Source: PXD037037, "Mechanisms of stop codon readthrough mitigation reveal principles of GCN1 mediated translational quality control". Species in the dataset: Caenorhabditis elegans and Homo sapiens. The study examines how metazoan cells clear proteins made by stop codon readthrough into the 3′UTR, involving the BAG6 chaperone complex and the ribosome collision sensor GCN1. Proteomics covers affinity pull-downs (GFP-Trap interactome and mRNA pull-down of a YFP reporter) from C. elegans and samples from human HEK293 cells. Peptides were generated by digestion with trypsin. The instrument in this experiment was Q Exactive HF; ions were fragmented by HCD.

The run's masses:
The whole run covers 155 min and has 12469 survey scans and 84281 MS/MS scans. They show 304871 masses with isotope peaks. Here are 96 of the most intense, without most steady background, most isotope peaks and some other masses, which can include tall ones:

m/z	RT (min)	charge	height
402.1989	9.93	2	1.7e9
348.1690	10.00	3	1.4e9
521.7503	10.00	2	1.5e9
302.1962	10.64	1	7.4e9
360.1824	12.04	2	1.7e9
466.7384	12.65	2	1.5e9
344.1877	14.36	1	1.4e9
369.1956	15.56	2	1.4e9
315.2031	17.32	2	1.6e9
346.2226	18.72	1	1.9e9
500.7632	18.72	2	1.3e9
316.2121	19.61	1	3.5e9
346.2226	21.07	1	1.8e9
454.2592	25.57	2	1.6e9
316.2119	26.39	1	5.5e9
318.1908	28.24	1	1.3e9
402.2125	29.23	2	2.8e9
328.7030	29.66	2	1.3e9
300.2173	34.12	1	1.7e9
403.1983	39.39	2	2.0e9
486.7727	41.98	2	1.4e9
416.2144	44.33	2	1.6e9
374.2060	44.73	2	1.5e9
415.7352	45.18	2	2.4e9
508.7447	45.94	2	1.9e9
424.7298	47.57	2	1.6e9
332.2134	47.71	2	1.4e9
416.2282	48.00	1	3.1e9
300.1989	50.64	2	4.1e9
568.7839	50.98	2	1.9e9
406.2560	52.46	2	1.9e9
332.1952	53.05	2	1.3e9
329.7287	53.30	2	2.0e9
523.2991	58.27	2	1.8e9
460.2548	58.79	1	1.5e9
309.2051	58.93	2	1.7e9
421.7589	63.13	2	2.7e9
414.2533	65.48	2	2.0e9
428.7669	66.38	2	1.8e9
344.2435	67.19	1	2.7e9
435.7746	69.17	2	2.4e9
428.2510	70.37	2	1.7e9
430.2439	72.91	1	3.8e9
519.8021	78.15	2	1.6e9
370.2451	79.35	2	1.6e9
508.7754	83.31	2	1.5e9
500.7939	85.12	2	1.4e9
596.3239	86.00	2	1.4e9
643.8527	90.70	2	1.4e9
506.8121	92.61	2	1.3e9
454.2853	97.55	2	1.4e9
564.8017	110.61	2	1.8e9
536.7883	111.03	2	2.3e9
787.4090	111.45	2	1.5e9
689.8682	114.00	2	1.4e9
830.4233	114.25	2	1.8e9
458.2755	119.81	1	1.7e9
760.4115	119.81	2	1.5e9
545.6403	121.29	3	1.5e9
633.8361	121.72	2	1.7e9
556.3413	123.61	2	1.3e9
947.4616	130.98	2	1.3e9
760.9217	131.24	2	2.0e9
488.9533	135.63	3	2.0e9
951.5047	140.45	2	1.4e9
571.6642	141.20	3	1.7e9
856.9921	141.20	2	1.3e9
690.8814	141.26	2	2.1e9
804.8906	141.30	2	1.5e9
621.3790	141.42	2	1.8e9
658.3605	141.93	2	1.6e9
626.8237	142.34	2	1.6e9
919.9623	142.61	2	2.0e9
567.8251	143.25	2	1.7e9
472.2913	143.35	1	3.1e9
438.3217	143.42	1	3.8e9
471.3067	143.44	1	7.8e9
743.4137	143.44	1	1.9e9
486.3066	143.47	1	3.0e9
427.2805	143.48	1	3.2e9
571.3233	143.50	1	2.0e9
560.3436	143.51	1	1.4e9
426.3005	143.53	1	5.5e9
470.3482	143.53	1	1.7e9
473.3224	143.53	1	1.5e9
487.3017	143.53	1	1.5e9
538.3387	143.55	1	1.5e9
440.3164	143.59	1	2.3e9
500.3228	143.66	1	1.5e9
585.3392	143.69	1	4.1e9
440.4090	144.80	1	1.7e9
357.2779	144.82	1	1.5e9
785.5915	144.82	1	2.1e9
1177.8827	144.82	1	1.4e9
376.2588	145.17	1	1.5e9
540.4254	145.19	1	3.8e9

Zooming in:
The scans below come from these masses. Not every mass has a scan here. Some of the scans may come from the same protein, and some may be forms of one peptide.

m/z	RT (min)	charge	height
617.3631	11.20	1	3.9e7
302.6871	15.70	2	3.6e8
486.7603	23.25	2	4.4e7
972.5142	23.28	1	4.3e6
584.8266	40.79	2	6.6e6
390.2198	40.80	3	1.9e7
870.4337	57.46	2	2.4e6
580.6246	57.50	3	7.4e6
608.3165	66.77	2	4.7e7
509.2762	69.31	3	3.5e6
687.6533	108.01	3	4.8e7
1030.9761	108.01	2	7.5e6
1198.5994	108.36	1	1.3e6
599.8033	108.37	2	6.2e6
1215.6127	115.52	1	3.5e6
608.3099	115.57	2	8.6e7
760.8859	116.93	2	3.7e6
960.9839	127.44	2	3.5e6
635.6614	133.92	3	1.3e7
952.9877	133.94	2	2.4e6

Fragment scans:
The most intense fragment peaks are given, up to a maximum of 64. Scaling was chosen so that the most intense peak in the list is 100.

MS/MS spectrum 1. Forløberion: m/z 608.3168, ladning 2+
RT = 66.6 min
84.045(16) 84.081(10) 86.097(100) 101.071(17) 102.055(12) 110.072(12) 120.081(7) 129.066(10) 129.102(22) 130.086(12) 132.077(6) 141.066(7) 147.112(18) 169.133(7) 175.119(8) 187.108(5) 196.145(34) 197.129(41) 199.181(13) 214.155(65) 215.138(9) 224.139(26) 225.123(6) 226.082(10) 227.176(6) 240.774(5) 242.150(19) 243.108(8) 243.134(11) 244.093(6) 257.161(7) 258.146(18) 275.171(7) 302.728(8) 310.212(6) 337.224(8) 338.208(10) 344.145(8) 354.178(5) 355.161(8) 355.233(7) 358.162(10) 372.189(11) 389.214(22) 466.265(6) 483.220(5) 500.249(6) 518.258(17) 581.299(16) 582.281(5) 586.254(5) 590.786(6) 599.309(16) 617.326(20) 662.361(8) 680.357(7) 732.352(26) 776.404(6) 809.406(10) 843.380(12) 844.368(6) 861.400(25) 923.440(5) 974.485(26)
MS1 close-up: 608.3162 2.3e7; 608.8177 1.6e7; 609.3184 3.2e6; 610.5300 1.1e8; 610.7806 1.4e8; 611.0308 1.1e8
Peptide: QLLEDVENQK
Assignment confidence: very strong, 99%
From: Nuclear anchorage protein 1 (anc-1, Q9N4M4)
Peak assignments: 84.045 = Imm-E-H2O, 84.081 = Imm-K-NH3, 86.097 = Imm-L/I, 101.071 = a1+, 102.055 = Imm-E, 129.102 = y1-H2O+, 130.086 = y1-NH3+, 147.112 = y1+, 199.181 = internal LL-CO, 214.155 = a2+, 215.138 = internal LE-CO, 224.139 = b2-H2O+, 225.123 = b2-NH3+, 226.082 = internal EN-H2O, 227.176 = internal LL, 242.150 = b2+, 243.108 = internal NQ, 243.134 = internal LE, 244.093 = internal EN, 257.161 = y2-H2O+, 258.146 = y2-NH3+, 275.171 = y2+, 337.224 = b3-H2O+, 338.208 = b3-NH3+, 344.145 = internal EDV, 355.233 = b3+, 358.162 = y6-NH3++, 372.189 = y3-NH3+, 389.214 = y3+, 466.265 = b4-H2O+, 500.249 = y4-H2O+, 518.258 = y4+, 581.299 = b5-H2O+, 582.281 = b5-NH3+, 599.309 = b5+, 617.326 = y5+, 680.357 = b6-H2O+, 732.352 = y6+, 809.406 = b7-H2O+, 843.380 = y7-H2O+, 844.368 = y7-NH3+, 861.400 = y7+, 923.440 = b8-H2O+, 974.485 = y8+

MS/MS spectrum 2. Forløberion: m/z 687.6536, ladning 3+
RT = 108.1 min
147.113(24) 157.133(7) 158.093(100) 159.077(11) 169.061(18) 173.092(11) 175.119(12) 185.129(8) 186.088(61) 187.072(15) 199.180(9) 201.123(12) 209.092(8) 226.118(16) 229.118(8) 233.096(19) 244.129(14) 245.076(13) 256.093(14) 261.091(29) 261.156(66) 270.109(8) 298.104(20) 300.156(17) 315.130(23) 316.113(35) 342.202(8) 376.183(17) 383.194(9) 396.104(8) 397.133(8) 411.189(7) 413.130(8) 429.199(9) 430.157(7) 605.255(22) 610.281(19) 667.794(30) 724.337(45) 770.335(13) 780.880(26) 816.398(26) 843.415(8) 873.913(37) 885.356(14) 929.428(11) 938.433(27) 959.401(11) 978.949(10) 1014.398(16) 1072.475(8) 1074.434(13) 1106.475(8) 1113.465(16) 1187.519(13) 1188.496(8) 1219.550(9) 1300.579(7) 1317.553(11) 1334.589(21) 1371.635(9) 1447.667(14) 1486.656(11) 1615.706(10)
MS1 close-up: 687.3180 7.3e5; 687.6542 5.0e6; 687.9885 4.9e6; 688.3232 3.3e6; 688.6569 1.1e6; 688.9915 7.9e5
Peptide: NAEDALLDITREDGGDDNK
Assignment confidence: very strong, 99%
From: Nuclear anchorage protein 1 (anc-1, Q9N4M4)
Peak assignments: 147.113 = y1+, 157.133 = internal AL-CO, 158.093 = a2+, 159.077 = internal DA-CO, 169.061 = b2-NH3+, 185.129 = internal AL, 186.088 = b2+, 187.072 = internal DA, 201.123 = internal LD-CO, 229.118 = internal LD, 244.129 = y2-NH3+, 245.076 = internal ED, 261.156 = y2+, 298.104 = b3-NH3+, 300.156 = internal DAL, 315.130 = b3+, 316.113 = internal AED, 342.202 = internal LLD, 376.183 = y3+, 413.130 = b4-NH3+, 429.199 = internal EDAL, 430.157 = b4+, 605.255 = y6+, 610.281 = y11++, 667.794 = y12++, 724.337 = y13++, 780.880 = y14++, 816.398 = y15++, 873.913 = y16++, 929.428 = y17-H2O++, 938.433 = y17++, 1106.475 = y10+, 1219.550 = y11+, 1317.553 = y12-NH3+, 1334.589 = y12+, 1447.667 = y13+

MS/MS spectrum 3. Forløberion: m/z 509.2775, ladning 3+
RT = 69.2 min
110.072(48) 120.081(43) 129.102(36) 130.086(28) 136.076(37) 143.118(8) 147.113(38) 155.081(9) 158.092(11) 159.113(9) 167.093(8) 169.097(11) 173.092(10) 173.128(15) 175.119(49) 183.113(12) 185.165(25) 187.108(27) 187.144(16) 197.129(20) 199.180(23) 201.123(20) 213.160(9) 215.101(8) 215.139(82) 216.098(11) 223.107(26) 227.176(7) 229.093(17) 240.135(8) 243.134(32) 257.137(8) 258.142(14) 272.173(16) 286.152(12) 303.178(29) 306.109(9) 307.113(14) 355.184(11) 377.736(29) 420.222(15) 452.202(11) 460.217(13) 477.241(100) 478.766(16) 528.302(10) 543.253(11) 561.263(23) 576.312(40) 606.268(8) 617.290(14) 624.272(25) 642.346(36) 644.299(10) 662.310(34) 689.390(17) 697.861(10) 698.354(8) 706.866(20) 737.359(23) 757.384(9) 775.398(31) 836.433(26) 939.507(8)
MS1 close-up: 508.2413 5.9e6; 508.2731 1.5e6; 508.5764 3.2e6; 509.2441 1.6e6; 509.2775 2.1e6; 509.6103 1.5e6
Peptide: LENNVSDVLNRPR
Assignment confidence: very strong, 99%
From: Nuclear anchorage protein 1 (anc-1, Q9N4M4)
Peak assignments: 158.092 = y1-NH3+, 175.119 = y1+, 215.139 = a2+, 243.134 = b2+, 272.173 = y2+, 377.736 = y6++, 478.766 = y8++, 528.302 = y9++, 576.312 = y10-H2O++, 642.346 = y11++, 697.861 = y12-H2O++, 698.354 = y12-NH3++, 706.866 = y12++, 939.507 = y8-NH3+

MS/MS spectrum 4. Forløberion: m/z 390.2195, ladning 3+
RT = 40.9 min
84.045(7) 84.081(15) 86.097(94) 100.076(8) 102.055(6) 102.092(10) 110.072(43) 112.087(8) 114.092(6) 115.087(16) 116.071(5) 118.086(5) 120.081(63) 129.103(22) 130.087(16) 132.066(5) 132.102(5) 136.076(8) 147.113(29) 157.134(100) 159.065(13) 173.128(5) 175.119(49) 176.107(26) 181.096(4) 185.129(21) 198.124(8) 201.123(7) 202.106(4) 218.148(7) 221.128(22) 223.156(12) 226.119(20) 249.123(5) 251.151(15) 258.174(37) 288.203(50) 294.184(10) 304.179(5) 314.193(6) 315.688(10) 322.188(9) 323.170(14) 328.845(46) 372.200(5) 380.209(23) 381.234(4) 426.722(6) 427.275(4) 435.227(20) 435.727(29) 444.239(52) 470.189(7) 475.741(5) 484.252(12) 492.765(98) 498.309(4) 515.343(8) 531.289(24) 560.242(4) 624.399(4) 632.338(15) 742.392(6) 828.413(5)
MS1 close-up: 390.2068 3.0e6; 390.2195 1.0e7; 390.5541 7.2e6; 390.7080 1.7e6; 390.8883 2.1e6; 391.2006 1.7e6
Peptide: AIPQEDAIRR
Assignment confidence: very strong, 99%
From: Nuclear anchorage protein 1 (anc-1, Q9N4M4)
Peak assignments: 84.045 = Imm-E-H2O, 86.097 = Imm-L/I, 102.055 = Imm-E, 112.087 = Imm-R-NH3, 157.134 = a2+, 175.119 = y1+, 185.129 = b2+, 198.124 = internal PQ-CO, 226.119 = internal PQ, 258.174 = y4++, 314.193 = y2-NH3+, 315.688 = y5++, 328.845 = y8+++, 380.209 = y6++, 427.275 = y3-NH3+, 435.727 = y7-NH3++, 444.239 = y7++, 470.189 = internal PQED, 484.252 = y8-NH3++, 492.765 = y8++, 515.343 = y4+, 742.392 = y6-NH3+

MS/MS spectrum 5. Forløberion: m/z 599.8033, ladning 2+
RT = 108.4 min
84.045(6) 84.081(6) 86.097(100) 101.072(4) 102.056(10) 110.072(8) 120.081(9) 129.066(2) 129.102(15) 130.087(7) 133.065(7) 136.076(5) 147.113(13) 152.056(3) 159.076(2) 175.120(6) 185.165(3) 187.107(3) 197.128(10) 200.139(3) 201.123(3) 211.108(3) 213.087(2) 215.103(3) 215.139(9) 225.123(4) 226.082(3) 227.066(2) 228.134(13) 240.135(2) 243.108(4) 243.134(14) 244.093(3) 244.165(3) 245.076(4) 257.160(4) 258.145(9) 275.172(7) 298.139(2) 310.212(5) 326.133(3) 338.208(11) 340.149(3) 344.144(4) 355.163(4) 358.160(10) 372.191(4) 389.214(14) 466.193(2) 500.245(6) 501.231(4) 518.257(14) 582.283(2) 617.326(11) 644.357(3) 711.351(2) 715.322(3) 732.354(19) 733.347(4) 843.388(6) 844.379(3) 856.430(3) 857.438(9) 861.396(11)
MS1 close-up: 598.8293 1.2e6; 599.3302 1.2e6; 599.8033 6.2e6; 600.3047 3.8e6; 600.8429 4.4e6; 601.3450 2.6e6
Against scan 1, this peptide measures about 17.03 Da lighter. Shared peaks include scan 1's y1+, y2+, y3+, y4+, y5+, y6+ and y7+. Moved by the same mass: that scan's b2+ to 225.123, b3+ to 338.208, b5+ to 582.283.
Peptide: [Gln->pyro-Glu]-QLLEDVENQK
Assignment confidence: very strong, 99%
From: Nuclear anchorage protein 1 (anc-1, Q9N4M4)
Peak assignments: 84.045 = a1+, 84.081 = Imm-K-NH3, 86.097 = Imm-L/I, 101.072 = Imm-Q, 102.056 = Imm-E, 129.102 = y1-H2O+, 130.087 = y1-NH3+, 147.113 = y1+, 187.107 = internal DV-CO, 197.128 = a2+, 215.103 = internal DV, 215.139 = internal LE-CO, 225.123 = b2+, 226.082 = internal EN-H2O, 227.066 = internal ED-H2O, 243.108 = internal NQ, 243.134 = internal LE, 244.093 = internal EN, 245.076 = internal ED, 257.160 = y2-H2O+, 258.145 = y2-NH3+, 275.172 = y2+, 310.212 = a3+, 326.133 = internal EDV-H2O, 338.208 = b3+, 340.149 = internal LED-H2O, 344.144 = internal EDV, 358.160 = internal LED, 372.191 = y3-NH3+, 389.214 = y3+, 500.245 = y4-H2O+, 501.231 = y4-NH3+, 518.257 = y4+, 582.283 = b5+, 617.326 = y5+, 715.322 = y6-NH3+, 732.354 = y6+, 843.388 = y7-H2O+, 861.396 = y7+

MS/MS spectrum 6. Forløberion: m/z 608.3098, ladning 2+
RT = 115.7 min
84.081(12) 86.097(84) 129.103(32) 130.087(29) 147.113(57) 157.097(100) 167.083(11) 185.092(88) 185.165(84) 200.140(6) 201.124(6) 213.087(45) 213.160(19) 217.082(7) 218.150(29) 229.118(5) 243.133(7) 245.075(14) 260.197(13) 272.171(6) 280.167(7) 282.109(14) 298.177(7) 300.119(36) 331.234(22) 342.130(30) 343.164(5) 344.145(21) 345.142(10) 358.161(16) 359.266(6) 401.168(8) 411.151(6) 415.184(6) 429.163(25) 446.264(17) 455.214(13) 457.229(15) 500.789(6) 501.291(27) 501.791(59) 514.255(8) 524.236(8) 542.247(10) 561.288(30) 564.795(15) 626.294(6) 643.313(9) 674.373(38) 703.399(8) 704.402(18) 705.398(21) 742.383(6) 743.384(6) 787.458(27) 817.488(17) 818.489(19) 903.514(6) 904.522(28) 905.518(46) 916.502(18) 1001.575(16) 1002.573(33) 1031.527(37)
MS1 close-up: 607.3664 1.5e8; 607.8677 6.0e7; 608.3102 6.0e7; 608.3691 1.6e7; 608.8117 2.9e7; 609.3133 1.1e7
Peptide: SPDELIDDLAK
Assignment confidence: very strong, 99%
From: Nuclear anchorage protein 1 (anc-1, Q9N4M4)
Peak assignments: 84.081 = Imm-K-NH3, 86.097 = Imm-L/I, 129.103 = y1-H2O+, 130.087 = y1-NH3+, 147.113 = y1+, 157.097 = a2+, 167.083 = b2-H2O+, 185.092 = b2+, 200.140 = y2-H2O+, 201.124 = y2-NH3+, 213.087 = internal PD, 217.082 = internal DE-CO, 218.150 = y2+, 229.118 = internal ID, 243.133 = internal EL, 245.075 = internal DE, 282.109 = b3-H2O+, 300.119 = b3+, 331.234 = y3+, 342.130 = internal PDE, 344.145 = internal IDD, 358.161 = internal DEL, 401.168 = a4+, 411.151 = b4-H2O+, 415.184 = internal DDLA, 429.163 = b4+, 446.264 = y4+, 455.214 = internal PDEL, 457.229 = internal LIDD, 514.255 = a5+, 524.236 = b5-H2O+, 542.247 = b5+, 561.288 = y5+, 564.795 = y10++, 674.373 = y6+, 787.458 = y7+, 916.502 = y8+, 1031.527 = y9+

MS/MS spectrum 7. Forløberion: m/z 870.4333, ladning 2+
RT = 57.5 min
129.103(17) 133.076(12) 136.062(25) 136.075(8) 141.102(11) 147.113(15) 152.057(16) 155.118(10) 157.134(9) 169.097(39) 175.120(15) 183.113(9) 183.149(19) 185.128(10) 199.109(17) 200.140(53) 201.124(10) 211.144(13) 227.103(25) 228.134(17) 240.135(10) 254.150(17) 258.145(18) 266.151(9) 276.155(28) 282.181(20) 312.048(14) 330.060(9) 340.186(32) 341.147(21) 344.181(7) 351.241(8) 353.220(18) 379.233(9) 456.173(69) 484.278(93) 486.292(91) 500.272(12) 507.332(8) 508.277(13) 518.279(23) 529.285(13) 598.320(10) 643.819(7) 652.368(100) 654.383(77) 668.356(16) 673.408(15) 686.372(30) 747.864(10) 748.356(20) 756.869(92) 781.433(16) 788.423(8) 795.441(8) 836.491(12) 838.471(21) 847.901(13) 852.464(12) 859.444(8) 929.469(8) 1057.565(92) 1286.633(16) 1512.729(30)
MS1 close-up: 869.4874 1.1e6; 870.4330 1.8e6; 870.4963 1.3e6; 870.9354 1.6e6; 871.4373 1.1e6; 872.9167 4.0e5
Peptide: NLPENDPTADELRQK
Assignment confidence: strong, 90%
From: Nuclear anchorage protein 1 (anc-1, Q9N4M4)
Peak assignments: 129.103 = y1-H2O+, 147.113 = y1+, 200.140 = a2+, 228.134 = b2+, 258.145 = y2-NH3+, 340.186 = internal LPE, 341.147 = internal PEN, 456.173 = internal PEND, 529.285 = y9++, 643.819 = y11++, 747.864 = y13-H2O++, 748.356 = y13-NH3++, 756.869 = y13++, 788.423 = y6+, 1057.565 = y9+, 1286.633 = y11+, 1512.729 = y13+

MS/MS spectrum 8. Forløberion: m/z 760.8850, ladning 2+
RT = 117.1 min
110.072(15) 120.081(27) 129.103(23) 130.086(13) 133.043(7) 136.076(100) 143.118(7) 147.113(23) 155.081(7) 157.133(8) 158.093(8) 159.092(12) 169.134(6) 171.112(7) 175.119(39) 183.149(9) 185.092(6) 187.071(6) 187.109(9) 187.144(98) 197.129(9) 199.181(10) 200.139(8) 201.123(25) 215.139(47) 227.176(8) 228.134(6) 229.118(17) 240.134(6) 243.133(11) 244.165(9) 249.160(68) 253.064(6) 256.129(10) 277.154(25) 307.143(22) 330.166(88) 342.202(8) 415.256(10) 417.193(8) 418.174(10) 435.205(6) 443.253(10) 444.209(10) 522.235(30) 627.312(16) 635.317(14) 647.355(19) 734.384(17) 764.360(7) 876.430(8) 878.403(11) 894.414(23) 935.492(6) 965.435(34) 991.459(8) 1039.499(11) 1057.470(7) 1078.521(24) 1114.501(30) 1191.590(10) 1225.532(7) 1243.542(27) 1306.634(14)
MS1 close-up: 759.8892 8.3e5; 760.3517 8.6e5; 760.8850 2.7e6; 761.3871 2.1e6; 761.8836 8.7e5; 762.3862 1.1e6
Peptide: TLDILSNELSQC[Carbamidomethyl]K
Assignment confidence: very strong, 99%
From: Nuclear anchorage protein 1 (anc-1, Q9N4M4)
Peak assignments: 129.103 = y1-H2O+, 130.086 = y1-NH3+, 133.043 = Imm-C(cam), 147.113 = y1+, 187.144 = a2+, 197.129 = b2-H2O+, 215.139 = b2+, 307.143 = y2+, 330.166 = b3+, 342.202 = internal LDI, 415.256 = a4+, 417.193 = y3-H2O+, 418.174 = y3-NH3+, 435.205 = y3+, 443.253 = b4+, 444.209 = internal LSNE, 522.235 = y4+, 635.317 = y5+, 764.360 = y6+, 878.403 = y7+, 965.435 = y8+, 1078.521 = y9+, 1306.634 = y11+

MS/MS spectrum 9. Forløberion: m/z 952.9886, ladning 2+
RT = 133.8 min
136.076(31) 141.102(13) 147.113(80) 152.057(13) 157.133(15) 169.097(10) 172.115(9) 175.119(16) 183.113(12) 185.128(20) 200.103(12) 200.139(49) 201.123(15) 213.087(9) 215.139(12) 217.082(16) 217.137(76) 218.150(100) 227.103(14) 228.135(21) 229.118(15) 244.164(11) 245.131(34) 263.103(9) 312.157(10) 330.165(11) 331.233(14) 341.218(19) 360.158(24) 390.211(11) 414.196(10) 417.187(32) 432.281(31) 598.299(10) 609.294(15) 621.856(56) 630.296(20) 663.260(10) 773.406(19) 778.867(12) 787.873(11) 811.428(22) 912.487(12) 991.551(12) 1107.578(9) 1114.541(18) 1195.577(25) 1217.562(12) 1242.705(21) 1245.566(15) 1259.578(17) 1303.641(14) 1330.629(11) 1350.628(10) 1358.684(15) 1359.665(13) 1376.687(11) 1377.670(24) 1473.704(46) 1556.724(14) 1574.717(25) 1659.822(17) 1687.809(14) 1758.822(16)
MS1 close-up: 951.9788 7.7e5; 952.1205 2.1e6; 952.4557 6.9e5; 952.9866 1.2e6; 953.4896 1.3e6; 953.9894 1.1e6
Peptide: MIDSTDPERSILDTIAK
Assignment confidence: very strong, 99%
From: Nuclear anchorage protein 1 (anc-1, Q9N4M4)
Peak assignments: 147.113 = y1+, 157.133 = internal IA-CO, 185.128 = internal IA, 200.139 = y2-H2O+, 201.123 = y2-NH3+, 213.087 = internal DP, 215.139 = internal TI, 217.082 = internal TD, 217.137 = a2+, 218.150 = y2+, 227.103 = internal PE, 229.118 = internal ID, 245.131 = b2+, 312.157 = internal LDT-H2O, 330.165 = internal LDT, 331.233 = y3+, 360.158 = b3+, 432.281 = y4+, 621.856 = y11++, 663.260 = b6+, 773.406 = y14++, 778.867 = b14-H2O++, 787.873 = b14++, 1242.705 = y11+, 1245.566 = b11+, 1358.684 = b12+, 1473.704 = b13+, 1556.724 = b14-H2O+, 1574.717 = b14+, 1659.822 = a15+, 1687.809 = b15+

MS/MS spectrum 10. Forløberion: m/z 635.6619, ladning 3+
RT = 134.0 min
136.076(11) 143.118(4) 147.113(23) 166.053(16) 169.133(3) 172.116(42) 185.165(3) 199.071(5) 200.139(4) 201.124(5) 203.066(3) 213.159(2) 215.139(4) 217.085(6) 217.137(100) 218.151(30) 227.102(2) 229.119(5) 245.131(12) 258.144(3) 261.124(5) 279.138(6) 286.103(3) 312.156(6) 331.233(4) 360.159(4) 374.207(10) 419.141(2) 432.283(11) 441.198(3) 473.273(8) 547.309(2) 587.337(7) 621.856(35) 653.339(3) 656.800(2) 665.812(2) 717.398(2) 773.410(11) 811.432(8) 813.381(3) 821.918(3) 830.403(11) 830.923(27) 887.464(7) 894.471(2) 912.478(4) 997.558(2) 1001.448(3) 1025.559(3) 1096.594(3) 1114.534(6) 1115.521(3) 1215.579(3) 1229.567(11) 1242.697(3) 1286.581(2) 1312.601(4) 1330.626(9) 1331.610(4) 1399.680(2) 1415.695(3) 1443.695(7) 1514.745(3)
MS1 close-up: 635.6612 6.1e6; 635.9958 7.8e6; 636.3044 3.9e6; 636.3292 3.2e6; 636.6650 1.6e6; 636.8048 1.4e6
The same neutral mass as scan 9, at another charge and at about the same time. Shared peaks include scan 9's b3+, y1+, y2+, y3+, y4+, y11+, y11++ and y14++.
Peptide: MIDSTDPERSILDTIAK
Assignment confidence: very strong, 99%
From: Nuclear anchorage protein 1 (anc-1, Q9N4M4)
Peak assignments: 147.113 = y1+, 200.139 = y2-H2O+, 201.124 = y2-NH3+, 203.066 = internal DS, 215.139 = internal TI, 217.137 = a2+, 218.151 = y2+, 227.102 = internal PE, 229.119 = internal ID, 245.131 = b2+, 331.233 = y3+, 360.159 = b3+, 419.141 = internal DSTD, 432.283 = y4+, 547.309 = y5+, 621.856 = y11++, 773.410 = y14++, 821.918 = y15-H2O++, 830.923 = y15++, 887.464 = y16++, 1242.697 = y11+

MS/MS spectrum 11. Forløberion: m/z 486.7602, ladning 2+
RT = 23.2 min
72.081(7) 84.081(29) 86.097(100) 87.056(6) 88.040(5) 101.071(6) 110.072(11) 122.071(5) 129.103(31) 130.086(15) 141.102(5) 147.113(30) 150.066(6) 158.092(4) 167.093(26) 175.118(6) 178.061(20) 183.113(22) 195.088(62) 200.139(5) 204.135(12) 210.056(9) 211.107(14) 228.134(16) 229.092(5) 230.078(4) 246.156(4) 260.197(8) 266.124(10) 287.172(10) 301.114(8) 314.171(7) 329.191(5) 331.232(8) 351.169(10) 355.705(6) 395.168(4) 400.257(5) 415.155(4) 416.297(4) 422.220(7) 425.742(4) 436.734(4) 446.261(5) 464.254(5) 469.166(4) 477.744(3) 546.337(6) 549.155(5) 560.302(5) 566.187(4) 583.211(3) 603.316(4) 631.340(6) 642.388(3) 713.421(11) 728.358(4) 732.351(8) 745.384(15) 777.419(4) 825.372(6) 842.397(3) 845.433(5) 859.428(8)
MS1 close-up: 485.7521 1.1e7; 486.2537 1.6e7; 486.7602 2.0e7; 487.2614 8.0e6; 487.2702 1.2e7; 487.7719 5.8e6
Peptide: LNNANDAIK
Assignment confidence: very strong, 99%
From: Nuclear anchorage protein 1 (anc-1, Q9N4M4)
Peak assignments: 84.081 = Imm-K-NH3, 86.097 = Imm-L/I, 87.056 = Imm-N, 88.040 = Imm-D, 129.103 = y1-H2O+, 130.086 = y1-NH3+, 147.113 = y1+, 200.139 = a2+, 211.107 = b2-NH3+, 228.134 = b2+, 260.197 = y2+, 301.114 = internal AND, 331.232 = y3+, 415.155 = internal NAND, 446.261 = y4+, 560.302 = y5+, 631.340 = y6+, 728.358 = y7-NH3+, 745.384 = y7+, 842.397 = y8-NH3+, 859.428 = y8+
Probably mixed in: GHAEILM[Oxidation]GK (2+), giving 195.088 = b2+, 204.135 = y2+, 266.124 = b3+, 351.169 = y3+, 395.168 = b4+, 464.254 = y4+, 777.419 = y7+

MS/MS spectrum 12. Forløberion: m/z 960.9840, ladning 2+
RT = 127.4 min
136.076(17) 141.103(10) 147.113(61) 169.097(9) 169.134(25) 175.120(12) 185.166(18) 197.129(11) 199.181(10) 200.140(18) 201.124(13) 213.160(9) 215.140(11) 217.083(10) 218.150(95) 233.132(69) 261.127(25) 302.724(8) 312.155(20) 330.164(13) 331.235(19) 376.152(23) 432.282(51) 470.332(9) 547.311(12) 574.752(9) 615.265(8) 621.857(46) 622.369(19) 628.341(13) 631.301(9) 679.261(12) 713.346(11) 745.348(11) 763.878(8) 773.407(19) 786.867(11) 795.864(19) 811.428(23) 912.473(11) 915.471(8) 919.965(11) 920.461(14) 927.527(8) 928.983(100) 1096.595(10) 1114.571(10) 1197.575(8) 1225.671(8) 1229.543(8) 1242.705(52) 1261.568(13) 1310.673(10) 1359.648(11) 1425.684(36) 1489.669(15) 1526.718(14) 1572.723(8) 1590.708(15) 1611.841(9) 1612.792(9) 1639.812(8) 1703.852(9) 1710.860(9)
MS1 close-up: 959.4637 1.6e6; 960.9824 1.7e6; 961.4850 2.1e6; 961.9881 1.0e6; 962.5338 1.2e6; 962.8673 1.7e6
Relative to scan 10, the neutral mass is about 15.99 Da heavier. The peaks in common include that scan's y1+, y2+, y3+, y4+, y5+, y11+, y11++ and y14++. Moved by the same mass: scan 10's b2+ to 261.127, b3+ to 376.152.
Peptide: M[Oxidation]IDSTDPERSILDTIAK
Assignment confidence: very strong, 99%
From: Nuclear anchorage protein 1 (anc-1, Q9N4M4)
Peak assignments: 147.113 = y1+, 197.129 = b2-CH4SO+, 200.140 = y2-H2O+, 201.124 = y2-NH3+, 215.140 = internal TI, 217.083 = internal TD, 218.150 = y2+, 233.132 = a2+, 261.127 = b2+, 312.155 = b3-CH4SO+, 330.164 = internal LDT, 331.235 = y3+, 376.152 = b3+, 432.282 = y4+, 547.311 = y5+, 574.752 = b10++, 615.265 = b6-CH4SO+, 621.857 = y11++, 631.301 = b11++, 679.261 = b6+, 745.348 = b13++, 773.407 = y14++, 786.867 = b14-H2O++, 795.864 = b14++, 928.983 = p-CH4SO++, 1197.575 = b11-CH4SO+, 1225.671 = y11-NH3+, 1242.705 = y11+, 1261.568 = b11+, 1425.684 = b13-CH4SO+, 1489.669 = b13+, 1572.723 = b14-H2O+, 1590.708 = b14+, 1639.812 = b15-CH4SO+, 1710.860 = b16-CH4SO+

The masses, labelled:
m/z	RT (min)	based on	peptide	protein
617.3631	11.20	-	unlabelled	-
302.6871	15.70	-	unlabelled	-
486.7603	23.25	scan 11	LNNANDAIK	anc-1
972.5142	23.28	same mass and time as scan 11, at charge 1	LNNANDAIK	anc-1
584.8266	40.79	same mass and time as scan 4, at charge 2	AIPQEDAIRR	anc-1
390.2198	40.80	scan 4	AIPQEDAIRR	anc-1
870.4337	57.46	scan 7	NLPENDPTADELRQK	anc-1
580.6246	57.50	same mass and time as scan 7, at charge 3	NLPENDPTADELRQK	anc-1
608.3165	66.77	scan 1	QLLEDVENQK	anc-1
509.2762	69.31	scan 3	LENNVSDVLNRPR	anc-1
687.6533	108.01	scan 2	NAEDALLDITREDGGDDNK	anc-1
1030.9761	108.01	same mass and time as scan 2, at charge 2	NAEDALLDITREDGGDDNK	anc-1
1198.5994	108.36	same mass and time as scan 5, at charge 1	[Gln->pyro-Glu]-QLLEDVENQK	anc-1
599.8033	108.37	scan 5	[Gln->pyro-Glu]-QLLEDVENQK	anc-1
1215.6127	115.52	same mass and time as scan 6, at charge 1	SPDELIDDLAK	anc-1
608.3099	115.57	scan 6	SPDELIDDLAK	anc-1
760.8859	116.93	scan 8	TLDILSNELSQC[Carbamidomethyl]K	anc-1
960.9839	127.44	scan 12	M[Oxidation]IDSTDPERSILDTIAK	anc-1
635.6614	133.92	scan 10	MIDSTDPERSILDTIAK	anc-1
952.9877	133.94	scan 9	MIDSTDPERSILDTIAK	anc-1

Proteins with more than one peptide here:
- Scans 1, 2, 3, 4, 5, 6, 7, 8, 9, 10, 11 and 12: 9 peptides of Nuclear anchorage protein 1 (anc-1, Q9N4M4). These scans cover residues 3097-3105, 3263-3272, 3394-3403, 3412-3426, 3461-3490, 3760-3776, 8219-8231 and 8312-8324 of its 8545 residues.